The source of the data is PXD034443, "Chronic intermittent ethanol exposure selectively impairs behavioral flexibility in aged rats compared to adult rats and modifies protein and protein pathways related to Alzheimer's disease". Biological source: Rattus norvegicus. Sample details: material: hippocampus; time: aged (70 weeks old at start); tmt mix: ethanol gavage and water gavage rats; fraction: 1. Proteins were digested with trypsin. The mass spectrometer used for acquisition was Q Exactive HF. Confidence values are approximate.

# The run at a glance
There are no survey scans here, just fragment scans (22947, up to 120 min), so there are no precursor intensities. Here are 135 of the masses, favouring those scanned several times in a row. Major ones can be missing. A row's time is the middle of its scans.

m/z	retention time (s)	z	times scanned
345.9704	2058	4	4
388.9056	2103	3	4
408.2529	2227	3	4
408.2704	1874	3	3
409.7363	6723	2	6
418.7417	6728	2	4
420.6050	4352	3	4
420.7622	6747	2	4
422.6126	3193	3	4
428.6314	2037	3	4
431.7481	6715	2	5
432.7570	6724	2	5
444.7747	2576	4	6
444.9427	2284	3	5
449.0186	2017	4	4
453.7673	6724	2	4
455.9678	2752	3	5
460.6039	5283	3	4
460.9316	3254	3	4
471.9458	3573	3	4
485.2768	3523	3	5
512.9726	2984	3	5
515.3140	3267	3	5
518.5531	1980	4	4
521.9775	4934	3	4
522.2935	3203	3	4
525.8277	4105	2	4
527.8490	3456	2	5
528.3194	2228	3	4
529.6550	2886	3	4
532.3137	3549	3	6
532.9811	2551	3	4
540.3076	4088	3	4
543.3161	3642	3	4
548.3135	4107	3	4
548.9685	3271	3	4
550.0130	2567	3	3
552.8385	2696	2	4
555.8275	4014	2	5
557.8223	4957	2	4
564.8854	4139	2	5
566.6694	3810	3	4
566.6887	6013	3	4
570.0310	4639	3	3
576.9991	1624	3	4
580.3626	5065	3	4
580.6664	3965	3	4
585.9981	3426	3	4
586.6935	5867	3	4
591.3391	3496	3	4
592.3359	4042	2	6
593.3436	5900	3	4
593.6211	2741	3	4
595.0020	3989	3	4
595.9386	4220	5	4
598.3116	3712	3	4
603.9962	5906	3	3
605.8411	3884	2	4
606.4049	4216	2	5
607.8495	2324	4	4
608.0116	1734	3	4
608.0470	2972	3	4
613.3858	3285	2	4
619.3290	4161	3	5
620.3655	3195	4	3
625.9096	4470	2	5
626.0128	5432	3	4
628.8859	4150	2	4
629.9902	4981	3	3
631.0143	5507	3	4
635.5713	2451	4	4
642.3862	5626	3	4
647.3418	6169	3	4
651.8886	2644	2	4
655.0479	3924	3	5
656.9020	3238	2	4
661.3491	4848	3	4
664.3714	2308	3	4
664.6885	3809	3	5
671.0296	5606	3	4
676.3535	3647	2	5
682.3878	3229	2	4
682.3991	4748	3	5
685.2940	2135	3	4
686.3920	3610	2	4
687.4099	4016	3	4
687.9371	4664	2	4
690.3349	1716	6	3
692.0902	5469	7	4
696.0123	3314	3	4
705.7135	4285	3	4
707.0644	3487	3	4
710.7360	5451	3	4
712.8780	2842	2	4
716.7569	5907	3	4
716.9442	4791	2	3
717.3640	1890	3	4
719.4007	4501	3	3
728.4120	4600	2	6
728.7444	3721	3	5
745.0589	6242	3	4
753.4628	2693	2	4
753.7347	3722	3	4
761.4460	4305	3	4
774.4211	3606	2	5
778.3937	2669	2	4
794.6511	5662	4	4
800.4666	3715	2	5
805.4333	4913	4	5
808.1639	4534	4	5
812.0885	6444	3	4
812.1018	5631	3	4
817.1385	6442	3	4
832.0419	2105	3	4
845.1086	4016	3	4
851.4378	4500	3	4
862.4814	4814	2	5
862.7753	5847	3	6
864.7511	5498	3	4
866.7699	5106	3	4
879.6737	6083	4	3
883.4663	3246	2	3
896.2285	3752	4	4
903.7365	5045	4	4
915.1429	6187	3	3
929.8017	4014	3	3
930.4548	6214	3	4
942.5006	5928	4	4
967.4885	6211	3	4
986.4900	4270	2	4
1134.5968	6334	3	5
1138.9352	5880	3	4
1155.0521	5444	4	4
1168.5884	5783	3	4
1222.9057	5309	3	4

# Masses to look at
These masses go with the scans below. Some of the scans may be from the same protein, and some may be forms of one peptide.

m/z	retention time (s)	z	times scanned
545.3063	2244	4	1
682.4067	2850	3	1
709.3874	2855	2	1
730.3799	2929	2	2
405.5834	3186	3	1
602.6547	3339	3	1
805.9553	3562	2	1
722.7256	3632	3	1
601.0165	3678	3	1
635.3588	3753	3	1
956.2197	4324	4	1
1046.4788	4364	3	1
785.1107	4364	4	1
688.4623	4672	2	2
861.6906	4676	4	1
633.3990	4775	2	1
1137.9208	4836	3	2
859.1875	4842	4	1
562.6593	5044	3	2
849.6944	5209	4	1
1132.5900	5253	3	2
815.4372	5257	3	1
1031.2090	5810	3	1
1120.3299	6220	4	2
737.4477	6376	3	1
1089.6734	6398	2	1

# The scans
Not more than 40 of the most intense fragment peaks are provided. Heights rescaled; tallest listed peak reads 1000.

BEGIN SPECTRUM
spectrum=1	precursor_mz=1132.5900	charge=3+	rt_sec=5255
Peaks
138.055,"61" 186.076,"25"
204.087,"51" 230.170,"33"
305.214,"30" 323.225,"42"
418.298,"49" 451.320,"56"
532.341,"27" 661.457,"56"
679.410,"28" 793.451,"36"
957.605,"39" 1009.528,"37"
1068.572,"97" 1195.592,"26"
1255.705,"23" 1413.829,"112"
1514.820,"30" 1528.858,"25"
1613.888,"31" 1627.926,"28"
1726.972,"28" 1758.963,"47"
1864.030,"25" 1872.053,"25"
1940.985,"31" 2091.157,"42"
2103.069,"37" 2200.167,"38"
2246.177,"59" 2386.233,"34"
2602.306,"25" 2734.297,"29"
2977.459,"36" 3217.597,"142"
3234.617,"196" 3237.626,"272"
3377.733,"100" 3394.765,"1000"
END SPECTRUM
Assigned peaks:
| m/z | ion |
|---|---|
| 451.320 | y(1) |
| 661.457 | y(3) |
| 957.605 | y(6) |
| 1413.829 | y(9) |
| 1528.858 | y(10) |
| 1627.926 | y(11) |
| 1758.963 | y(12) |
| 1872.053 | y(13) |
| 418.298 | b(1) |
| 532.341 | b(2) |
| 679.410 | b(3) |
| 793.451 | b(4) |
| 1009.528 | b(6) |
| 1195.592 | b(8) |
| 305.214 | intact tag |
Likeliest peptide: (+304.21)-LNFNSEGEAEELMVDNWRPAQPLK(+304.21)
How sure: 0.99

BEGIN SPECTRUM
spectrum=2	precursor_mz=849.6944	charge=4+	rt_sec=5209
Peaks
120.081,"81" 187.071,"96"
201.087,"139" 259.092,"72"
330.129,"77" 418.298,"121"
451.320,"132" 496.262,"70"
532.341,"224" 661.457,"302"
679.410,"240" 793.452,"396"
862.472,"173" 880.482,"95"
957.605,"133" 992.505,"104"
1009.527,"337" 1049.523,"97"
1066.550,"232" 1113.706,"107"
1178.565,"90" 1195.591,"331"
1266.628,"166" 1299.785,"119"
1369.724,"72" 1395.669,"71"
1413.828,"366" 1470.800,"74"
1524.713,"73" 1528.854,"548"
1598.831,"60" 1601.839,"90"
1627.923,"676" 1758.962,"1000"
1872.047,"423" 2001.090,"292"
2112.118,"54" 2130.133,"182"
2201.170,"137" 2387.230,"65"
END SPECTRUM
The same neutral mass as scan 1, in a different charge state. The peaks in common include scan 1's y(1), y(3), y(6), y(9), y(10), y(11), y(12) and y(13).
Assigned peaks:
| m/z | ion |
|---|---|
| 451.320 | y(1) |
| 661.457 | y(3) |
| 957.605 | y(6) |
| 1113.706 | y(7) |
| 1299.785 | y(8) |
| 1413.828 | y(9) |
| 1528.854 | y(10) |
| 1627.923 | y(11) |
| 1758.962 | y(12) |
| 1872.047 | y(13) |
| 2001.090 | y(14) |
| 2130.133 | y(15) |
| 2201.170 | y(16) |
| 2387.230 | y(18) |
| 418.298 | b(1) |
| 532.341 | b(2) |
| 679.410 | b(3) |
| 793.452 | b(4) |
| 880.482 | b(5) |
| 1009.527 | b(6) |
| 1066.550 | b(7) |
| 1195.591 | b(8) |
| 1266.628 | b(9) |
| 1395.669 | b(10) |
| 1524.713 | b(11) |
| 2112.118 | y(15)-H2O |
| 862.472 | b(5)-H2O |
| 992.505 | b(6)-NH3 |
| 1049.523 | b(7)-NH3 |
| 1178.565 | b(8)-NH3 |
| 187.071 | int(EG) |
| 201.087 | int(EA) |
| 259.092 | int(EE) |
| 330.129 | int(EAE) |
| 120.081 | immonium F |
Likeliest peptide: (+304.21)-LNFNSEGEAEELMVDNWRPAQPLK(+304.21)
How sure: 0.99

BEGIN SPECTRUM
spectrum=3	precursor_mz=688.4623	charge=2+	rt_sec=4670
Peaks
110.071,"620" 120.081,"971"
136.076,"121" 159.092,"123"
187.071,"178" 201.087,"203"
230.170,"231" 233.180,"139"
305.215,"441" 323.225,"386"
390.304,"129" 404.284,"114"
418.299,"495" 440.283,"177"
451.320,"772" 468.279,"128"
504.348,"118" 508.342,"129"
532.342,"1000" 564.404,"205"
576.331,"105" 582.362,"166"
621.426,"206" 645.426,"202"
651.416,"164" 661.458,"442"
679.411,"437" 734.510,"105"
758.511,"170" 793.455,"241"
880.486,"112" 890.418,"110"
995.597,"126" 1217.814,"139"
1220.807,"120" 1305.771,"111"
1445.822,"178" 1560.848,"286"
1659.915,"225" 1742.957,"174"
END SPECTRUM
Assigned peaks: none made
Likeliest peptide: no peptide assigned

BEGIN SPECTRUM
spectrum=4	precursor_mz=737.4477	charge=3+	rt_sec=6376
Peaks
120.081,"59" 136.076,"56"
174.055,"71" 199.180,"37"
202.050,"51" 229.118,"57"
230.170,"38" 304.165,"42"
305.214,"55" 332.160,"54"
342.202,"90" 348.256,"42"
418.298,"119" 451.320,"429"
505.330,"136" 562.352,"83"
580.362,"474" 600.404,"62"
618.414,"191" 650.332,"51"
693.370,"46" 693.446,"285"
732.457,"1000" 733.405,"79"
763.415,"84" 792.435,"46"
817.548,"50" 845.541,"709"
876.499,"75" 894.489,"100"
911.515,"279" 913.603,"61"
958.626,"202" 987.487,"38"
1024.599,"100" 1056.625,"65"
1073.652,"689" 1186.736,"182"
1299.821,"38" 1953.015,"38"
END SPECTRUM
Assigned peaks:
| m/z | ion |
|---|---|
| 451.320 | y(1) |
| 580.362 | y(2) |
| 693.446 | y(3) |
| 911.515 | y(4) |
| 1024.599 | y(5) |
| 418.298 | b(1) |
| 505.330 | b(2) |
| 618.414 | b(3) |
| 732.457 | b(4) |
| 845.541 | b(5) |
| 958.626 | b(6) |
| 1073.652 | b(7) |
| 1186.736 | b(8) |
| 1299.821 | b(9) |
| 562.352 | y(2)-H2O |
| 894.489 | y(4)-NH3 |
| 600.404 | b(3)-H2O |
| 1056.625 | b(7)-NH3 |
| 817.548 | a(5) |
| 229.118 | int(LD) |
| 304.165 | int(IW(+31.99)-CO) |
| 332.160 | int(IW(+31.99)) |
| 342.202 | int(LLD) |
| 305.214 | intact tag |
Likeliest peptide: (+304.21)-LSLNLLDLIW(+31.99)LEK(+304.21)
How sure: 0.90

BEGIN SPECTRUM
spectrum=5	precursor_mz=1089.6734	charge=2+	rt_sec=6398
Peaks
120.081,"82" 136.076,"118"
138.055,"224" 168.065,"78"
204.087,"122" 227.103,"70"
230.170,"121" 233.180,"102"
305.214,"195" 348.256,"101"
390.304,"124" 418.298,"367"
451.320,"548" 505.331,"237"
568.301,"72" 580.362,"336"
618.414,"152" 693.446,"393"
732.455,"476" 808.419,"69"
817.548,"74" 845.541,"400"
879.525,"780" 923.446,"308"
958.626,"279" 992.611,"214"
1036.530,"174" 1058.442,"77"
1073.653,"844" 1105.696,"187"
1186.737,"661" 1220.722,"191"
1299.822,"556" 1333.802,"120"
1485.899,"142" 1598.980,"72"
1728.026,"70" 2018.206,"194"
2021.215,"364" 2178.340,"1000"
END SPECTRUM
Compared with scan 4, the neutral mass is about 31.99 Da lighter. Shared peaks include that scan's b(5), b(6), b(7), b(8), b(9), y(1), y(2) and y(3). Moved by the same mass: scan 4's y(4) to 879.525, y(5) to 992.611.
Assigned peaks:
| m/z | ion |
|---|---|
| 451.320 | y(1) |
| 580.362 | y(2) |
| 693.446 | y(3) |
| 879.525 | y(4) |
| 992.611 | y(5) |
| 1105.696 | y(6) |
| 1220.722 | y(7) |
| 1333.802 | y(8) |
| 418.298 | b(1) |
| 505.331 | b(2) |
| 618.414 | b(3) |
| 732.455 | b(4) |
| 845.541 | b(5) |
| 958.626 | b(6) |
| 1073.653 | b(7) |
| 1186.737 | b(8) |
| 1299.822 | b(9) |
| 1485.899 | b(10) |
| 1598.980 | b(11) |
| 1728.026 | b(12) |
| 390.304 | a(1) |
| 817.548 | a(5) |
| 2178.340 | parent |
| 305.214 | intact tag |
Likeliest peptide: (+304.21)-LSLNLLDLIWLEK(+304.21)
How sure: 0.99

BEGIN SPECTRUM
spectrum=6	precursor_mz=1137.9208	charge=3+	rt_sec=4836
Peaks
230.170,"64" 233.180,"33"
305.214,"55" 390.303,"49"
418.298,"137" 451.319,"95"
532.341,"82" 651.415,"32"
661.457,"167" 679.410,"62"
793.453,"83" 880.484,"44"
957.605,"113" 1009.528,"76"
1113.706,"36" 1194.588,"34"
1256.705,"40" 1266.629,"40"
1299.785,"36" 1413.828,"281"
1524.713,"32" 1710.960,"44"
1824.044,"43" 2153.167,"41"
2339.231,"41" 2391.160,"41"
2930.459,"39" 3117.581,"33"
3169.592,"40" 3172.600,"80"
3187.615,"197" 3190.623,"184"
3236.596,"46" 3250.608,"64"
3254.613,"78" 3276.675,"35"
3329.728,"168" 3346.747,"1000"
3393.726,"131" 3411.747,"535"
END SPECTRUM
Against scan 2, this peptide measures about 15.99 Da heavier. Recurring here: that scan's b(9), b(11), y(1), y(3), y(6), y(7), y(8) and y(9).
Assigned peaks:
| m/z | ion |
|---|---|
| 451.319 | y(1) |
| 661.457 | y(3) |
| 957.605 | y(6) |
| 1113.706 | y(7) |
| 1299.785 | y(8) |
| 1413.828 | y(9) |
| 418.298 | b(1) |
| 532.341 | b(2) |
| 679.410 | b(3) |
| 793.453 | b(4) |
| 880.484 | b(5) |
| 1009.528 | b(6) |
| 1266.629 | b(9) |
| 1524.713 | b(11) |
| 1710.960 | y(12)-CH4SO |
| 1824.044 | y(13)-CH4SO |
| 2153.167 | y(16)-CH4SO |
| 2339.231 | y(18)-CH4SO |
| 2930.459 | y(23)-CH4SO |
| 2391.160 | b(18)-CH4SO |
| 390.303 | a(1) |
| 651.415 | a(3) |
| 3411.747 | parent |
| 305.214 | intact tag |
Likeliest peptide: (+304.21)-LNFNSEGEAEELM(+15.99)VDNWRPAQPLK(+304.21)
How sure: 0.99

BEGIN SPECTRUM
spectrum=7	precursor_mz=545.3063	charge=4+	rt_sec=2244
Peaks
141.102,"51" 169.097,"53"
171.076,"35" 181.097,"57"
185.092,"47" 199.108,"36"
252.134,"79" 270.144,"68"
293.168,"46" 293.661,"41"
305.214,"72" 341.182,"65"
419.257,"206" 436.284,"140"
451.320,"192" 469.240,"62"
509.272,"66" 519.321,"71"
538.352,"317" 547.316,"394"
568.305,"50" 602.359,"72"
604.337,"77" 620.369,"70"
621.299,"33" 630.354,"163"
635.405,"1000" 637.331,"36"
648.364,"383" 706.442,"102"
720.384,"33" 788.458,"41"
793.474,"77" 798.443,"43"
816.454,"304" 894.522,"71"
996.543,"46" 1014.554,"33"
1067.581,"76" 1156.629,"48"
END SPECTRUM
Assigned peaks:
| m/z | ion |
|---|---|
| 451.320 | y(1) |
| 538.352 | y(2) |
| 635.405 | y(3) |
| 706.442 | y(4) |
| 793.474 | y(5) |
| 894.522 | y(6) |
| 419.257 | b(1) |
| 547.316 | b(2) |
| 648.364 | b(3) |
| 816.454 | b(5) |
| 1014.554 | b(7) |
| 1156.629 | b(9) |
| 630.354 | b(3)-H2O |
| 798.443 | b(5)-H2O |
| 996.543 | b(7)-H2O |
| 1067.581 | b(8)-H2O |
| 519.321 | a(2) |
| 620.369 | a(3) |
| 788.458 | a(5) |
| 141.102 | int(PA-CO) |
| 169.097 | int(PA) |
| 181.097 | int(TP-H2O) |
| 185.092 | int(PS) |
| 199.108 | int(TP) |
| 252.134 | int(TPA-H2O) |
| 270.144 | int(TPA) |
| 341.182 | int(APTA) |
| 469.240 | int(PTAAQ) |
| 509.272 | int(PAPTAA) |
| 305.214 | intact tag |
Likeliest peptide: (+304.21)-NQTPAPTAAQTSAPSK(+304.21)
How sure: 0.99

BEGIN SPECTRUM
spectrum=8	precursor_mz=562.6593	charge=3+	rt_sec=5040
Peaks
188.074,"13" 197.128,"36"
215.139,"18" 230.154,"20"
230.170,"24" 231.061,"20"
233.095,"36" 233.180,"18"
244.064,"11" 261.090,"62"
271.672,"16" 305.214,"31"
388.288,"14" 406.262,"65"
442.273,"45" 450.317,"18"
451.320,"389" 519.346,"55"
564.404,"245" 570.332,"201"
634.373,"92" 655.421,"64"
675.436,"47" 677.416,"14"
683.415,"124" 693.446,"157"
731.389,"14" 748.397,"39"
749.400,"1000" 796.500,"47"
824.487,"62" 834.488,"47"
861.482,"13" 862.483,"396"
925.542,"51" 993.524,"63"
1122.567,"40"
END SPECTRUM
Assigned peaks:
| m/z | ion |
|---|---|
| 451.320 | y(1) |
| 564.404 | y(2) |
| 693.446 | y(3) |
| 824.487 | y(4) |
| 406.262 | b(1) |
| 519.346 | b(2) |
| 634.373 | b(3) |
| 749.400 | b(4) |
| 862.483 | b(5) |
| 993.524 | b(6) |
| 1122.567 | b(7) |
| 675.436 | y(3)-H2O |
| 731.389 | b(4)-H2O |
| 834.488 | a(5) |
| 231.061 | int(DD) |
| 233.095 | int(ME-CO) |
| 261.090 | int(ME) |
| 305.214 | intact tag |
Likeliest peptide: (+304.21)-TIDDIMELK(+304.21)
How sure: 0.99

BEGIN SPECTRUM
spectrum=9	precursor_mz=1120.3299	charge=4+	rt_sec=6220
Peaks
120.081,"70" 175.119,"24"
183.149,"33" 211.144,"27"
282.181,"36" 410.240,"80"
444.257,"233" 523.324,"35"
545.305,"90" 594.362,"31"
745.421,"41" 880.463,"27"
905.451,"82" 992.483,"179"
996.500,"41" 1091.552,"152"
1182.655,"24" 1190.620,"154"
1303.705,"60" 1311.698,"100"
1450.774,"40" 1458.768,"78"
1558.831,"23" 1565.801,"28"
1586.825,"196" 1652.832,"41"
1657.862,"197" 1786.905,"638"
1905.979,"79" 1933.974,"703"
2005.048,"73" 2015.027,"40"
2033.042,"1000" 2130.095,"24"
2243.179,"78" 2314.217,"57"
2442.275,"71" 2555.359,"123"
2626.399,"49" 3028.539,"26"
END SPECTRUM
Assigned peaks:
| m/z | ion |
|---|---|
| 175.119 | y(1) |
| 444.257 | y(4) |
| 545.305 | y(5) |
| 745.421 | y(7) |
| 905.451 | y(8) |
| 992.483 | y(9) |
| 1091.552 | y(10) |
| 1190.620 | y(11) |
| 1303.705 | y(12) |
| 1450.774 | y(13) |
| 1565.801 | y(14) |
| 1652.832 | y(15) |
| 1182.655 | b(8) |
| 1311.698 | b(9) |
| 1458.768 | b(10) |
| 1586.825 | b(11) |
| 1657.862 | b(12) |
| 1786.905 | b(13) |
| 1933.974 | b(14) |
| 2033.042 | b(15) |
| 2130.095 | b(16) |
| 2243.179 | b(17) |
| 2314.217 | b(18) |
| 2442.275 | b(19) |
| 2555.359 | b(20) |
| 2626.399 | b(21) |
| 3028.539 | b(25) |
| 2015.027 | b(15)-H2O |
| 1558.831 | a(11) |
| 1905.979 | a(14) |
| 2005.048 | a(15) |
| 183.149 | int(PI-CO) |
| 211.144 | int(PI) |
| 282.181 | int(PIA) |
| 410.240 | int(PIAQ) |
| 523.324 | int(PIAQL) |
| 594.362 | int(PIAQLA) |
| 120.081 | immonium F |
Likeliest peptide: (+304.21)-QPRPQEAAEFQAEFVPIAQLAAESDFIVVSC(+57.02)SLTPATR
How sure: 0.99

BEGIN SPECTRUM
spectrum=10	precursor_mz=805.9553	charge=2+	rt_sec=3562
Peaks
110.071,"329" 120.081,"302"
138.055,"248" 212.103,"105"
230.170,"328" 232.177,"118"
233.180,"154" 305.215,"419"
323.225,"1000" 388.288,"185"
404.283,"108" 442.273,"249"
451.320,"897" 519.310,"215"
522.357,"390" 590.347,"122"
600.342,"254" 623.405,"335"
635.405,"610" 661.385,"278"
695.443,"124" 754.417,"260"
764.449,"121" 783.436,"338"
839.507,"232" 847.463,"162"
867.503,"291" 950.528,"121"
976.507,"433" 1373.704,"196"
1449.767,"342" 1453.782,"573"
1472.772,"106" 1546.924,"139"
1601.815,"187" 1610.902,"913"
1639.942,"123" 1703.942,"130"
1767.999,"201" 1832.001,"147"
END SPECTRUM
Assigned peaks:
| m/z | ion |
|---|---|
| 451.320 | y(1) |
| 635.405 | y(3) |
| 764.449 | y(4) |
| 950.528 | y(5) |
| 404.283 | b(1) |
| 519.310 | b(2) |
| 590.347 | b(3) |
| 661.385 | b(4) |
| 847.463 | b(5) |
| 976.507 | b(6) |
| 1610.902 | parent |
| 305.215 | intact tag |
Likeliest peptide: (+304.21)-VDAAWEPSK(+304.21)
How sure: 0.99

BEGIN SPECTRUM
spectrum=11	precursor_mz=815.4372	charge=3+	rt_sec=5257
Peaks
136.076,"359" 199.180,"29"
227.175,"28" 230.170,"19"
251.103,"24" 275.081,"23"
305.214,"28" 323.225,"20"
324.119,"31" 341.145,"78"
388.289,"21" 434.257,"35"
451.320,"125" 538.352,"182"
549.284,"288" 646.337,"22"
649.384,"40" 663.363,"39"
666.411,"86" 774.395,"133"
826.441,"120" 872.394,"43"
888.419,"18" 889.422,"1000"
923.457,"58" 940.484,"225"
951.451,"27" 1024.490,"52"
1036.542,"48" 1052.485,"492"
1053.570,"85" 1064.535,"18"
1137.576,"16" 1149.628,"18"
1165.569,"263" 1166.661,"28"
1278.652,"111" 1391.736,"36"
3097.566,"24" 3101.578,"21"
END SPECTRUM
Assigned peaks:
| m/z | ion |
|---|---|
| 451.320 | y(1) |
| 538.352 | y(2) |
| 666.411 | y(3) |
| 826.441 | y(4) |
| 940.484 | y(5) |
| 1053.570 | y(6) |
| 1166.661 | y(7) |
| 434.257 | b(1) |
| 549.284 | b(2) |
| 646.337 | b(3) |
| 774.395 | b(4) |
| 889.422 | b(5) |
| 1052.485 | b(6) |
| 1165.569 | b(7) |
| 1278.652 | b(8) |
| 1391.736 | b(9) |
| 649.384 | y(3)-NH3 |
| 923.457 | y(5)-NH3 |
| 1036.542 | y(6)-NH3 |
| 1149.628 | y(7)-NH3 |
| 872.394 | b(5)-NH3 |
| 1024.490 | a(6) |
| 1137.576 | a(7) |
| 199.180 | int(LL-CO) |
| 227.175 | int(LL) |
| 275.081 | int(NC(+57.02)) |
| 341.145 | int(DPQ) |
| 136.076 | immonium Y |
| 305.214 | intact tag |
Likeliest peptide: (+304.21)-EDPQDYLLLINC(+57.02)QSK(+304.21)
How sure: 0.99

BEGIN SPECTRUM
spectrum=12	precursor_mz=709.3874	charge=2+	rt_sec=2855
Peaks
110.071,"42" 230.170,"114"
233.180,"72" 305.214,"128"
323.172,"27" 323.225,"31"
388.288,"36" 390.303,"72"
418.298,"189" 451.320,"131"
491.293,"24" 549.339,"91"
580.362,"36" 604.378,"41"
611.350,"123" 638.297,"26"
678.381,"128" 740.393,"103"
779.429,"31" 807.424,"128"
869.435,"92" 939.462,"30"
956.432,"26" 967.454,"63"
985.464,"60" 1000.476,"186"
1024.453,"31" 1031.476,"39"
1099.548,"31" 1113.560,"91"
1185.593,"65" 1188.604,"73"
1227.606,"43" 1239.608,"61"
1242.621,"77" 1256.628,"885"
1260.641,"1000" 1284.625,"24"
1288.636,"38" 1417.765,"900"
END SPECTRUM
Assigned peaks: none made
Likeliest peptide: unassigned

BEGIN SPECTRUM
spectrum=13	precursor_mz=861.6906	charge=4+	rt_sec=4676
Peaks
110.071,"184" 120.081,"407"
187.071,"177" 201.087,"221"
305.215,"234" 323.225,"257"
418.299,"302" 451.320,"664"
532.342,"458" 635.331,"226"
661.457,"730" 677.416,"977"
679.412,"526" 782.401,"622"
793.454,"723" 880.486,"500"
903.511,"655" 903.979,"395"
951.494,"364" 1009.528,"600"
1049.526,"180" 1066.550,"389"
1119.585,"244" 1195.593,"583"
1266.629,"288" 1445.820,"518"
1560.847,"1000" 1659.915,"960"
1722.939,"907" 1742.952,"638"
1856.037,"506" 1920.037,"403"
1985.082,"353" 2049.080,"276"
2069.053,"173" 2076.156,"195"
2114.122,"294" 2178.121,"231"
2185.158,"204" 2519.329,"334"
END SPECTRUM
Against scan 6, the neutral mass is about 31.99 Da heavier. Shared peaks include that scan's b(2), b(3), b(4), b(5), b(6), b(9), y(1) and y(3). Moved by the same mass: scan 6's y(9) to 1445.820.
Assigned peaks:
| m/z | ion |
|---|---|
| 451.320 | y(1) |
| 661.457 | y(3) |
| 1445.820 | y(9) |
| 1560.847 | y(10) |
| 1659.915 | y(11) |
| 903.979 | y(12)(2+) |
| 1920.037 | y(13) |
| 2049.080 | y(14) |
| 2178.121 | y(15) |
| 418.299 | b(1) |
| 532.342 | b(2) |
| 679.412 | b(3) |
| 793.454 | b(4) |
| 880.486 | b(5) |
| 1009.528 | b(6) |
| 1066.550 | b(7) |
| 1195.593 | b(8) |
| 1266.629 | b(9) |
| 1742.952 | y(12)-CH4SO |
| 1856.037 | y(13)-CH4SO |
| 1985.082 | y(14)-CH4SO |
| 2114.122 | y(15)-CH4SO |
| 2185.158 | y(16)-CH4SO |
| 1049.526 | b(7)-NH3 |
| 187.071 | int(EG) |
| 201.087 | int(EA) |
| 120.081 | immonium F |
| 305.215 | intact tag |
Likeliest peptide: (+304.21)-LNFNSEGEAEELM(+15.99)VDNW(+31.99)RPAQPLK(+304.21)
How sure: 0.80

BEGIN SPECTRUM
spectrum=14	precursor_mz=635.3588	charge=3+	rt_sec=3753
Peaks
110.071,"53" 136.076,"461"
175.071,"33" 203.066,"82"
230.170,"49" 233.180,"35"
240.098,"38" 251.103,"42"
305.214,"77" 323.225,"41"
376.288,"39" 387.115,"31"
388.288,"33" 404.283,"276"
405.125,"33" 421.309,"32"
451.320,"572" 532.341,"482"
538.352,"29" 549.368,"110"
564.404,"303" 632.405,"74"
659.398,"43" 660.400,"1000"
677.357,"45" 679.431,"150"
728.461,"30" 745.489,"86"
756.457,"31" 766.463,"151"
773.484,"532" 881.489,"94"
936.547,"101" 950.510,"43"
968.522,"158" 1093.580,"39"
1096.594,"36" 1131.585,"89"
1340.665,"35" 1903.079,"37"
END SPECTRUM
Assigned peaks:
| m/z | ion |
|---|---|
| 451.320 | y(1) |
| 564.404 | y(2) |
| 679.431 | y(3) |
| 766.463 | y(4) |
| 881.489 | y(5) |
| 968.522 | y(6) |
| 1131.585 | y(7) |
| 404.283 | b(1) |
| 532.341 | b(2) |
| 660.400 | b(3) |
| 773.484 | b(4) |
| 936.547 | b(5) |
| 1340.665 | b(9) |
| 950.510 | y(6)-H2O |
| 756.457 | b(4)-NH3 |
| 376.288 | a(1) |
| 632.405 | a(3) |
| 745.489 | a(4) |
| 175.071 | int(SD-CO) |
| 203.066 | int(SD) |
| 251.103 | int(YS) |
| 405.125 | int(SDSD) |
| 136.076 | immonium Y |
| 305.214 | intact tag |
Likeliest peptide: (+304.21)-VQQIYSDSDLK(+304.21)
How sure: 0.99

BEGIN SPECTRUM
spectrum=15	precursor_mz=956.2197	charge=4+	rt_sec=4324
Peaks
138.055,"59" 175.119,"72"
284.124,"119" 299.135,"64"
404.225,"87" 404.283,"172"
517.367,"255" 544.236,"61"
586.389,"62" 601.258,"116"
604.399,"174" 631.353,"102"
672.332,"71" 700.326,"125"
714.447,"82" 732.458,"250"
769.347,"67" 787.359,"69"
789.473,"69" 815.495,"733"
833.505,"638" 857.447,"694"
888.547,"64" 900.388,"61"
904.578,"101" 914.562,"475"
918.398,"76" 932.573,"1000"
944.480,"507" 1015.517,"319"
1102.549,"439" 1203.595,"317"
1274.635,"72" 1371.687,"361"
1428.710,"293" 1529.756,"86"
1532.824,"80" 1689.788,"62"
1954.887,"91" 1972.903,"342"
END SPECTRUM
Assigned peaks:
| m/z | ion |
|---|---|
| 175.119 | y(1) |
| 404.225 | y(3) |
| 631.353 | y(5) |
| 857.447 | y(7) |
| 944.480 | y(8) |
| 1015.517 | y(9) |
| 1102.549 | y(10) |
| 1203.595 | y(11) |
| 1274.635 | y(12) |
| 1371.687 | y(13) |
| 1428.710 | y(14) |
| 1529.756 | y(15) |
| 1689.788 | y(16) |
| 1972.903 | y(19) |
| 404.283 | b(1) |
| 517.367 | b(2) |
| 604.399 | b(3) |
| 732.458 | b(4) |
| 833.505 | b(5) |
| 932.573 | b(6) |
| 1532.824 | b(13) |
| 1954.887 | y(19)-H2O |
| 586.389 | b(3)-H2O |
| 714.447 | b(4)-H2O |
| 815.495 | b(5)-H2O |
| 914.562 | b(6)-H2O |
| 904.578 | a(6) |
| 284.124 | int(PAD) |
| 544.236 | int(PSSGTN) |
Likeliest peptide: (+304.21)-VLSQTVPSSGTNGVSMPADC(+57.02)TGPATSASPENLTQR
How sure: 0.99

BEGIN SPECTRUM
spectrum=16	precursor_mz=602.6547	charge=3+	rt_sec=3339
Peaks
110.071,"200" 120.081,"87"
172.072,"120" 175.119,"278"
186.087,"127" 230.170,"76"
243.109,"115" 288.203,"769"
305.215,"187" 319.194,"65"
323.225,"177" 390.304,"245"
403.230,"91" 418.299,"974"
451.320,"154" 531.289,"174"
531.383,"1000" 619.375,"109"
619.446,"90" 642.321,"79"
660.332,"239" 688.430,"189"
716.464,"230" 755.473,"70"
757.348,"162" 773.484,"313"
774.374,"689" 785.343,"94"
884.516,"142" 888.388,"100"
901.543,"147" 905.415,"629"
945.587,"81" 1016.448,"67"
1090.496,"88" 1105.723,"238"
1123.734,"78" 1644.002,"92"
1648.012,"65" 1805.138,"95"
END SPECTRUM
Assigned peaks:
| m/z | ion |
|---|---|
| 175.119 | y(1) |
| 288.203 | y(2) |
| 403.230 | y(3) |
| 531.289 | y(4) |
| 660.332 | y(5) |
| 774.374 | y(6) |
| 905.415 | y(7) |
| 1090.496 | y(9) |
| 418.299 | b(1) |
| 531.383 | b(2) |
| 716.464 | b(4) |
| 773.484 | b(5) |
| 901.543 | b(6) |
| 642.321 | y(5)-H2O |
| 757.348 | y(6)-NH3 |
| 888.388 | y(7)-NH3 |
| 1016.448 | y(8)-NH3 |
| 755.473 | b(5)-H2O |
| 884.516 | b(6)-NH3 |
| 390.304 | a(1) |
| 172.072 | int(NG) |
| 186.087 | int(AN) |
| 243.109 | int(ANG) |
| 305.215 | intact tag |
Likeliest peptide: (+304.21)-ILANGQMNEQDIR
How sure: 0.99

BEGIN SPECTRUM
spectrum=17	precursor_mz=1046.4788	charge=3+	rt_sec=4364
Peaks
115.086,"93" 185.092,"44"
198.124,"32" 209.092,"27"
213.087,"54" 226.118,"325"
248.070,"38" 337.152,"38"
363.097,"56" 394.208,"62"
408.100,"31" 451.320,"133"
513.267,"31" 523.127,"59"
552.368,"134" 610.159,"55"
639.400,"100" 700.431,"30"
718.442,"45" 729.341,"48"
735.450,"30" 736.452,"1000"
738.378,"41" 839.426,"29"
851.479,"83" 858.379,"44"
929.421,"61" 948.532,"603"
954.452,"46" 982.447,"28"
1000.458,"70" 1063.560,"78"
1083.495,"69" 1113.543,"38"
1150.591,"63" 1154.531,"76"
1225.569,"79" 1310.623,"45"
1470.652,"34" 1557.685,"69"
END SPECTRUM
Assigned peaks:
| m/z | ion |
|---|---|
| 451.320 | y(1) |
| 552.368 | y(2) |
| 639.400 | y(3) |
| 736.452 | y(4) |
| 851.479 | y(5) |
| 948.532 | y(6) |
| 1063.560 | y(7) |
| 1150.591 | y(8) |
| 1310.623 | y(9) |
| 1470.652 | y(10) |
| 1557.685 | y(11) |
| 718.442 | y(4)-H2O |
| 185.092 | int(PS) |
| 198.124 | int(PQ-CO) |
| 213.087 | int(DP) |
| 226.118 | int(PQ) |
| 248.070 | int(SC(+57.02)) |
| 363.097 | int(C(+57.02)SD) |
| 394.208 | int(PQPA) |
| 408.100 | int(SC(+57.02)C(+57.02)) |
| 513.267 | int(PASSGL) |
| 523.127 | int(C(+57.02)C(+57.02)SD) |
Likeliest peptide: (+42.01)-AEPQPASSGLTDEAALSC(+57.02)C(+57.02)SDPDPSTK(+304.21)
How sure: 0.90

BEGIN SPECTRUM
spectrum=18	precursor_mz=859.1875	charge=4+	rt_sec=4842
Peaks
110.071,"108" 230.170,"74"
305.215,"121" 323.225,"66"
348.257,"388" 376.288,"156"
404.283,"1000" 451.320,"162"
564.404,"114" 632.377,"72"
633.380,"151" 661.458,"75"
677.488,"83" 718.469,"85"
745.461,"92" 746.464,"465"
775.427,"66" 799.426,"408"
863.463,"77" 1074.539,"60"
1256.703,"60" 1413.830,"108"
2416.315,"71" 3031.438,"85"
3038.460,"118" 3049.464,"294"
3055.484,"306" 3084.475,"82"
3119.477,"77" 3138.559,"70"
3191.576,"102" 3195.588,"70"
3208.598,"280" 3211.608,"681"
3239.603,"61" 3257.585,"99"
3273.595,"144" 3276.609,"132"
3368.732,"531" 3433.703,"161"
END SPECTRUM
Assigned peaks:
| m/z | ion |
|---|---|
| 451.320 | y(1) |
| 564.404 | y(2) |
| 661.458 | y(3) |
| 1413.830 | y(9) |
| 775.427 | b(4)-H2O |
| 863.463 | b(5)-NH3 |
| 305.215 | intact tag |
Likeliest peptide: (+304.21)-LNFNSEGEAEELM(+15.99)VDNWRPAQPLK(+304.21) + a sodium ion in place of a proton (+21.982 Da) (site open)
How sure: 0.35

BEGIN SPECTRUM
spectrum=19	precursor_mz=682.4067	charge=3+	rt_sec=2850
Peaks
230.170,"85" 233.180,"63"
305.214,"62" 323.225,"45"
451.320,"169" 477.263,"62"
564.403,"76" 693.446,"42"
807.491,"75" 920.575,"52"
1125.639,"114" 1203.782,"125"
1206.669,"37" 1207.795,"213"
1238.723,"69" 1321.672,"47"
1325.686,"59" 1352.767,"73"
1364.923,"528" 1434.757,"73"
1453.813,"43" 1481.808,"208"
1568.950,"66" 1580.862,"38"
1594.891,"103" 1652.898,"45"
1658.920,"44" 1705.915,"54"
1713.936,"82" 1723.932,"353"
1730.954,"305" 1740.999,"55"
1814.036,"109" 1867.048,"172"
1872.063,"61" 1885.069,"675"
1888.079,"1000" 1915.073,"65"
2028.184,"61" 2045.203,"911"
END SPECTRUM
Assigned peaks:
| m/z | ion |
|---|---|
| 451.320 | y(1) |
| 564.403 | y(2) |
| 693.446 | y(3) |
| 807.491 | y(4) |
| 920.575 | y(5) |
| 1568.950 | y(8) |
| 477.263 | b(2) |
| 1125.639 | b(5) |
| 1238.723 | b(6) |
| 1352.767 | b(7) |
| 1481.808 | b(8) |
| 1594.891 | b(9) |
| 1453.813 | a(8) |
| 2045.203 | parent |
| 305.214 | intact tag |
Likeliest peptide: (+304.21)-GDK(+304.21)SELNEIK(+304.21)
How sure: 0.99

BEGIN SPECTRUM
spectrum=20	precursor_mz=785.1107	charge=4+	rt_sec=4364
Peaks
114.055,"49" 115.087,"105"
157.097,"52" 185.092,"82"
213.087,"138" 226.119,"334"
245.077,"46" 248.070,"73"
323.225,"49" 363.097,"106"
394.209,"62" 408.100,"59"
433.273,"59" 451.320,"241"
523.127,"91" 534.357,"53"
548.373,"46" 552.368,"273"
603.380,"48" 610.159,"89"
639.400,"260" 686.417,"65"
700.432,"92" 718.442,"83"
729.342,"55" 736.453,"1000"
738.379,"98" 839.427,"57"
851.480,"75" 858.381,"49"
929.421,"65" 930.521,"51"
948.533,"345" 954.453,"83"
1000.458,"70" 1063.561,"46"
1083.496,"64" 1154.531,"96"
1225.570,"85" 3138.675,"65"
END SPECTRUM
The same neutral mass as scan 17, at another charge and at about the same time. The peaks in common include scan 17's y(1), y(2), y(3), y(4), y(5), y(6) and y(7).
Assigned peaks:
| m/z | ion |
|---|---|
| 451.320 | y(1) |
| 552.368 | y(2) |
| 639.400 | y(3) |
| 736.453 | y(4) |
| 851.480 | y(5) |
| 948.533 | y(6) |
| 1063.561 | y(7) |
| 114.055 | b(1) |
| 534.357 | y(2)-H2O |
| 718.442 | y(4)-H2O |
| 930.521 | y(6)-H2O |
| 157.097 | int(PS-CO) |
| 185.092 | int(PS) |
| 213.087 | int(DP) |
| 226.119 | int(PQ) |
| 245.077 | int(DE) |
| 248.070 | int(SC(+57.02)) |
| 363.097 | int(C(+57.02)SD) |
| 394.209 | int(PQPA) |
| 408.100 | int(SC(+57.02)C(+57.02)) |
| 523.127 | int(C(+57.02)C(+57.02)SD) |
Likeliest peptide: (+42.01)-AEPQPASSGLTDEAALSC(+57.02)C(+57.02)SDPDPSTK(+304.21)
How sure: 0.90

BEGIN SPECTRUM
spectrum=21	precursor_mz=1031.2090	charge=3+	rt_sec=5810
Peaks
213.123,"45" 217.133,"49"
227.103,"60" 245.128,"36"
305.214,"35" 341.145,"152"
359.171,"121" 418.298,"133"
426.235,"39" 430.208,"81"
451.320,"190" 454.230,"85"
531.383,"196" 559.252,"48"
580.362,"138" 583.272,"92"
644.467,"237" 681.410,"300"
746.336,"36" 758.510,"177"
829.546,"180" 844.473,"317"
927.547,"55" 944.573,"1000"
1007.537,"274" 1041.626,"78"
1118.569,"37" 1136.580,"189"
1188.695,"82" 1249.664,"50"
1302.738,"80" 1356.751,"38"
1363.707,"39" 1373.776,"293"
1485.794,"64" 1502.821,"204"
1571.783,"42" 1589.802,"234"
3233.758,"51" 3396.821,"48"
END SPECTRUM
Assigned peaks:
| m/z | ion |
|---|---|
| 451.320 | y(1) |
| 580.362 | y(2) |
| 681.410 | y(3) |
| 844.473 | y(4) |
| 1007.537 | y(5) |
| 1136.580 | y(6) |
| 1249.664 | y(7) |
| 1363.707 | y(8) |
| 1589.802 | y(10) |
| 418.298 | b(1) |
| 531.383 | b(2) |
| 644.467 | b(3) |
| 758.510 | b(4) |
| 829.546 | b(5) |
| 944.573 | b(6) |
| 1041.626 | b(7) |
| 1188.695 | b(8) |
| 1302.738 | b(9) |
| 1373.776 | b(10) |
| 1502.821 | b(11) |
| 1118.569 | y(6)-H2O |
| 1571.783 | y(10)-H2O |
| 927.547 | b(6)-NH3 |
| 1356.751 | b(10)-NH3 |
| 1485.794 | b(11)-NH3 |
| 217.133 | int(PF-CO) |
| 227.103 | int(EP) |
| 245.128 | int(PF) |
| 341.145 | int(PEN) |
| 359.171 | int(PFN) |
| 430.208 | int(PFNA) |
| 454.230 | int(PENL) |
| 559.252 | int(PFNAE) |
| 583.272 | int(PENLE) |
| 746.336 | int(PENLEY) |
| 305.214 | intact tag |
Likeliest peptide: (+304.21)-LLINADPFNAEPENLEYYTEK(+304.21)
How sure: 0.99

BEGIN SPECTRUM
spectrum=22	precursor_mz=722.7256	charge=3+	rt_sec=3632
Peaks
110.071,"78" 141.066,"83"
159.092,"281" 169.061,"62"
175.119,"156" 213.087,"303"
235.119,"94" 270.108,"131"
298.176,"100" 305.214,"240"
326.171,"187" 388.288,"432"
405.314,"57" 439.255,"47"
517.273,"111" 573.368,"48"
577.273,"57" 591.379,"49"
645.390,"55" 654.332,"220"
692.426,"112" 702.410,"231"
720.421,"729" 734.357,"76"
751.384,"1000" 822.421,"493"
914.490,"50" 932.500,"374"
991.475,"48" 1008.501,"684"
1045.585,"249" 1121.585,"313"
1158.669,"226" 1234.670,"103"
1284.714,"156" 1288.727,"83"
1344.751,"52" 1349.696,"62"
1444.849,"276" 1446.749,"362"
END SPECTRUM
Assigned peaks:
| m/z | ion |
|---|---|
| 175.119 | y(1) |
| 517.273 | y(4) |
| 654.332 | y(5) |
| 751.384 | y(6) |
| 822.421 | y(7) |
| 1008.501 | y(8) |
| 1121.585 | y(9) |
| 1234.670 | y(10) |
| 1349.696 | y(11) |
| 1446.749 | y(12) |
| 720.421 | b(4) |
| 932.500 | b(6) |
| 1045.585 | b(7) |
| 1158.669 | b(8) |
| 1344.751 | b(9) |
| 734.357 | y(6)-NH3 |
| 991.475 | y(8)-NH3 |
| 169.061 | b(2)-H2O |
| 270.108 | b(3)-H2O |
| 702.410 | b(4)-H2O |
| 914.490 | b(6)-H2O |
| 692.426 | a(4) |
| 213.087 | int(PD) |
| 235.119 | int(PH) |
| 326.171 | int(PDI) |
| 439.255 | int(PDIL) |
| 573.368 | int(GTK(+304.21)-H2O) |
| 577.273 | int(PHQVD) |
| 591.379 | int(GTK(+304.21)) |
| 645.390 | int(K(+304.21)PD) |
| 110.071 | immonium H |
| 159.092 | immonium W |
| 305.214 | intact tag |
Likeliest peptide: (+42.01)-SGTK(+304.21)PDILWAPHQVDR
How sure: 0.99

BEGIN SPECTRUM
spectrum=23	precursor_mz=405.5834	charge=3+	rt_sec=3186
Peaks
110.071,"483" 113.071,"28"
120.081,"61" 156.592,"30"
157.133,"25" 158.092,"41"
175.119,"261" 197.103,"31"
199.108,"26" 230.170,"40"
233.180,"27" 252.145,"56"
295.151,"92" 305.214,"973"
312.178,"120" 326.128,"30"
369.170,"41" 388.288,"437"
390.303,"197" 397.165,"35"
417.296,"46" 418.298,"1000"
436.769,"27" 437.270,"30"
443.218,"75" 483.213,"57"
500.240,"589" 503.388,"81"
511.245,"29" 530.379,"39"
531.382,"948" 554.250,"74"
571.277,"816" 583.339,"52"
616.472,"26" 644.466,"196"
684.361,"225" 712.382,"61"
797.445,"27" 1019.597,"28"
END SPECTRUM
Assigned peaks:
| m/z | ion |
|---|---|
| 175.119 | y(1) |
| 312.178 | y(2) |
| 156.592 | y(2)(2+) |
| 443.218 | y(3) |
| 500.240 | y(4) |
| 571.277 | y(5) |
| 684.361 | y(6) |
| 797.445 | y(7) |
| 418.298 | b(1) |
| 531.382 | b(2) |
| 644.466 | b(3) |
| 158.092 | y(1)-NH3 |
| 295.151 | y(2)-NH3 |
| 483.213 | y(4)-NH3 |
| 554.250 | y(5)-NH3 |
| 390.303 | a(1) |
| 503.388 | a(2) |
| 616.472 | a(3) |
| 326.128 | int(GMH) |
| 397.165 | int(AGMH) |
| 110.071 | immonium H |
| 305.214 | intact tag |
Likeliest peptide: (+304.21)-LLLAGMHR
How sure: 0.99

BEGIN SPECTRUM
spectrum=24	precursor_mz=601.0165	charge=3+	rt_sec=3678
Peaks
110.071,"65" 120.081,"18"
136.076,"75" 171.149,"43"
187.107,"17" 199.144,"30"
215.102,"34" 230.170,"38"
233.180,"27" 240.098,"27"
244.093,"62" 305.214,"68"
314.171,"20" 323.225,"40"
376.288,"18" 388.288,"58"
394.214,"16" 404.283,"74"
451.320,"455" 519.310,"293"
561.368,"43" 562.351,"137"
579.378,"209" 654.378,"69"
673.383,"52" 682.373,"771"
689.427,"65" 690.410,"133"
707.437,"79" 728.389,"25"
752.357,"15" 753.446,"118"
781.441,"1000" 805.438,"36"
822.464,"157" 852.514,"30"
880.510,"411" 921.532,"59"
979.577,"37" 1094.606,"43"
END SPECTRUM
Assigned peaks:
| m/z | ion |
|---|---|
| 451.320 | y(1) |
| 579.378 | y(2) |
| 707.437 | y(3) |
| 822.464 | y(4) |
| 921.532 | y(5) |
| 404.283 | b(1) |
| 519.310 | b(2) |
| 682.373 | b(3) |
| 781.441 | b(4) |
| 880.510 | b(5) |
| 979.577 | b(6) |
| 1094.606 | b(7) |
| 561.368 | y(2)-H2O |
| 562.351 | y(2)-NH3 |
| 689.427 | y(3)-H2O |
| 690.410 | y(3)-NH3 |
| 805.438 | y(4)-NH3 |
| 376.288 | a(1) |
| 654.378 | a(3) |
| 753.446 | a(4) |
| 852.514 | a(5) |
| 171.149 | int(VV-CO) |
| 187.107 | int(VD-CO) |
| 199.144 | int(VV) |
| 215.102 | int(VD) |
| 244.093 | int(DQ) |
| 314.171 | int(VVD) |
| 136.076 | immonium Y |
| 305.214 | intact tag |
Likeliest peptide: (+304.21)-VDYVVVDQQK(+304.21)
How sure: 0.99

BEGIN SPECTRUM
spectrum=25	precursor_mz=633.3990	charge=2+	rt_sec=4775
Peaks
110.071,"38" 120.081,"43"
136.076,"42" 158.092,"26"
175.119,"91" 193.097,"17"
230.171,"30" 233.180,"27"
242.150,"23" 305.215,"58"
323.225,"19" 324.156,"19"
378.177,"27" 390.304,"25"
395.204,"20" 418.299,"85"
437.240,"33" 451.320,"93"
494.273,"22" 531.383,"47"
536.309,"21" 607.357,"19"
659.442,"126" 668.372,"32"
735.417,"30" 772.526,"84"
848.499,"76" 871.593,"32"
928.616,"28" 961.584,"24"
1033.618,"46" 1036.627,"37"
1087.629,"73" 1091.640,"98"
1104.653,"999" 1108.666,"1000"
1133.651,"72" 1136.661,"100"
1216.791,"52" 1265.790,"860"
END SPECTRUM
Assigned peaks:
| m/z | ion |
|---|---|
| 175.119 | y(1) |
| 395.204 | y(3) |
| 494.273 | y(4) |
| 607.357 | y(5) |
| 735.417 | y(6) |
| 848.499 | y(7) |
| 418.299 | b(1) |
| 531.383 | b(2) |
| 659.442 | b(3) |
| 772.526 | b(4) |
| 871.593 | b(5) |
| 928.616 | b(6) |
| 158.092 | y(1)-NH3 |
| 378.177 | y(3)-NH3 |
| 390.304 | a(1) |
| 1265.790 | parent |
| 136.076 | immonium Y |
| 305.215 | intact tag |
Likeliest peptide: (+304.21)-LLQIVGYR
How sure: 0.99

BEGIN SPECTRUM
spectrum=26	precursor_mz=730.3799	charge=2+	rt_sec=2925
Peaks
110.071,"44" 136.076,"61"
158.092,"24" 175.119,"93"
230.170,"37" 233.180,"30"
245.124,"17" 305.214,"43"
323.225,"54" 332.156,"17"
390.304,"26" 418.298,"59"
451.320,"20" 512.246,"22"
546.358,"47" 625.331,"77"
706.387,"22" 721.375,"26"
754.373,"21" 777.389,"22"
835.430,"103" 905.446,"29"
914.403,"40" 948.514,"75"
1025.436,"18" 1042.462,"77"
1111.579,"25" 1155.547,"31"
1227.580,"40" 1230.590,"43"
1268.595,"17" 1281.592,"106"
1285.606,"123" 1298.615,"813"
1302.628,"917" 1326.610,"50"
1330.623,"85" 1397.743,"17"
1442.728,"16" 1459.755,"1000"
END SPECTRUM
Assigned peaks:
| m/z | ion |
|---|---|
| 175.119 | y(1) |
| 512.246 | y(4) |
| 625.331 | y(5) |
| 754.373 | y(6) |
| 914.403 | y(7) |
| 1042.462 | y(8) |
| 418.298 | b(1) |
| 546.358 | b(2) |
| 706.387 | b(3) |
| 835.430 | b(4) |
| 948.514 | b(5) |
| 1111.579 | b(6) |
| 158.092 | y(1)-NH3 |
| 245.124 | y(2)-NH3 |
| 332.156 | y(3)-NH3 |
| 1025.436 | y(8)-NH3 |
| 390.304 | a(1) |
| 721.375 | parent-H2O(2+) |
| 1459.755 | parent |
| 136.076 | immonium Y |
| 305.214 | intact tag |
Likeliest peptide: (+304.21)-LQC(+57.02)ELYSSR
How sure: 0.99

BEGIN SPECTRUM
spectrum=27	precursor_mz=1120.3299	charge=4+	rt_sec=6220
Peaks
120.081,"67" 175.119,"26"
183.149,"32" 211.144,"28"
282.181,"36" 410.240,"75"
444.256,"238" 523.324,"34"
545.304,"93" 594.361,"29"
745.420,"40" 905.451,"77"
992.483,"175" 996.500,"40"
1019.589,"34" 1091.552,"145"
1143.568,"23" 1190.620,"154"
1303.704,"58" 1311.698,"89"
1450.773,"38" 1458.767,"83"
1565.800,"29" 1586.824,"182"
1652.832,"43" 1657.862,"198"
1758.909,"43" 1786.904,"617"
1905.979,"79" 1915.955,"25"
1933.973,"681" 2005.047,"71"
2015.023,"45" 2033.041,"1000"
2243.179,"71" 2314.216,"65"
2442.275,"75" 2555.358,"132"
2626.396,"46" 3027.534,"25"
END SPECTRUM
The same precursor as scan 9 and at about the same time. Shared peaks include that scan's y(8), y(9), y(10), y(11), y(12), y(13), y(14) and y(15).
Assigned peaks:
| m/z | ion |
|---|---|
| 175.119 | y(1) |
| 444.256 | y(4) |
| 545.304 | y(5) |
| 745.420 | y(7) |
| 905.451 | y(8) |
| 992.483 | y(9) |
| 1091.552 | y(10) |
| 1190.620 | y(11) |
| 1303.704 | y(12) |
| 1450.773 | y(13) |
| 1565.800 | y(14) |
| 1652.832 | y(15) |
| 1311.698 | b(9) |
| 1458.767 | b(10) |
| 1586.824 | b(11) |
| 1657.862 | b(12) |
| 1786.904 | b(13) |
| 1933.973 | b(14) |
| 2033.041 | b(15) |
| 2243.179 | b(17) |
| 2314.216 | b(18) |
| 2442.275 | b(19) |
| 2555.358 | b(20) |
| 2626.396 | b(21) |
| 1915.955 | b(14)-H2O |
| 2015.023 | b(15)-H2O |
| 1758.909 | a(13) |
| 1905.979 | a(14) |
| 2005.047 | a(15) |
| 183.149 | int(PI-CO) |
| 211.144 | int(PI) |
| 282.181 | int(PIA) |
| 410.240 | int(PIAQ) |
| 523.324 | int(PIAQL) |
| 594.361 | int(PIAQLA) |
| 120.081 | immonium F |
Likeliest peptide: (+304.21)-QPRPQEAAEFQAEFVPIAQLAAESDFIVVSC(+57.02)SLTPATR
How sure: 0.99

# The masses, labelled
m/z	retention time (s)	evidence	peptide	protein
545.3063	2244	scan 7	(+304.21)-NQTPAPTAAQTSAPSK(+304.21)	Dip2b
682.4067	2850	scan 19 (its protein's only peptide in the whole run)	(+304.21)-GDK(+304.21)SELNEIK(+304.21)	Ppig (rests on one peptide)
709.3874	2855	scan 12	no label	-
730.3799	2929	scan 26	(+304.21)-LQC(+57.02)ELYSSR	Dip2b
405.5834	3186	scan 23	(+304.21)-LLLAGMHR	Mios
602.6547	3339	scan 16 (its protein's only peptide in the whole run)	(+304.21)-ILANGQMNEQDIR	Map2k5 (rests on one peptide)
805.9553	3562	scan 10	(+304.21)-VDAAWEPSK(+304.21)	Mib1
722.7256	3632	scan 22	(+42.01)-SGTK(+304.21)PDILWAPHQVDR	Mios
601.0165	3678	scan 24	(+304.21)-VDYVVVDQQK(+304.21)	Gab1
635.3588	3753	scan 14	(+304.21)-VQQIYSDSDLK(+304.21)	Mib1
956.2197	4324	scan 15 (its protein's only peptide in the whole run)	(+304.21)-VLSQTVPSSGTNGVSMPADC(+57.02)TGPATSASPENLTQR	Ranbp3 (rests on one peptide)
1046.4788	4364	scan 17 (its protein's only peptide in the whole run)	(+42.01)-AEPQPASSGLTDEAALSC(+57.02)C(+57.02)SDPDPSTK(+304.21)	Glo1 (rests on one peptide)
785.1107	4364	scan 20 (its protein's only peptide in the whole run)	(+42.01)-AEPQPASSGLTDEAALSC(+57.02)C(+57.02)SDPDPSTK(+304.21)	Glo1 (rests on one peptide)
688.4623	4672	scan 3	no label	-
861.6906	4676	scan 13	(+304.21)-LNFNSEGEAEELM(+15.99)VDNW(+31.99)RPAQPLK(+304.21) (uncertain)	Ca2, if the peptide is right
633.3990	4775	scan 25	(+304.21)-LLQIVGYR	Elmod1
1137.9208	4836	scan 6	(+304.21)-LNFNSEGEAEELM(+15.99)VDNWRPAQPLK(+304.21)	Ca2
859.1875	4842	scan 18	(+304.21)-LNFNSEGEAEELM(+15.99)VDNWRPAQPLK(+304.21) with a sodium ion in place of a proton (+21.982 Da); the site is not settled (only a guess)	Ca2, if the peptide is right
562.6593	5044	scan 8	(+304.21)-TIDDIMELK(+304.21)	Elmod1
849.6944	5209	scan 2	(+304.21)-LNFNSEGEAEELMVDNWRPAQPLK(+304.21)	Ca2
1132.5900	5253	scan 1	(+304.21)-LNFNSEGEAEELMVDNWRPAQPLK(+304.21)	Ca2
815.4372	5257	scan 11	(+304.21)-EDPQDYLLLINC(+57.02)QSK(+304.21)	Gab1
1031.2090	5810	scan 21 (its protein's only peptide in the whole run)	(+304.21)-LLINADPFNAEPENLEYYTEK(+304.21)	Dgkd (rests on one peptide)
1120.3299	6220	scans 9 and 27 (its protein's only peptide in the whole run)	(+304.21)-QPRPQEAAEFQAEFVPIAQLAAESDFIVVSC(+57.02)SLTPATR	Grhpr (rests on one peptide)
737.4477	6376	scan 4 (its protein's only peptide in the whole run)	(+304.21)-LSLNLLDLIW(+31.99)LEK(+304.21)	Mt-nd5 (rests on one peptide)
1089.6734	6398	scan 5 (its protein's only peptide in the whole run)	(+304.21)-LSLNLLDLIWLEK(+304.21)	Mt-nd5 (rests on one peptide)

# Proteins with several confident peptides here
- Scans 7 and 26: 2 peptides of Disco-interacting protein 2 homolog B (Dip2b, A0ABK0M0J6). These scans cover residues 68-83 and 1227-1235 of its 1618 residues.
- Scans 8 and 25: 2 peptides of ELMO domain containing 1 (Elmod1, A0A8I6GJG9). These scans cover residues 126-134 and 152-159 of its 372 residues.
- Scans 10 and 14: 2 peptides of E3 ubiquitin-protein ligase MIB1 (Mib1, D3ZUV2). These scans cover residues 372-382 and 727-735 of its 1006 residues.
- Scans 11 and 24: 2 peptides of GRB2-associated binding protein 1 (Gab1, A0ABK0M2Z7). These scans cover residues 178-192 and 714-723 of its 751 residues.
- Scans 22 and 23: 2 peptides of Meiosis regulator for oocyte development (Mios, D3Z9C0). These scans cover residues 2-17 and 199-206 of its 876 residues.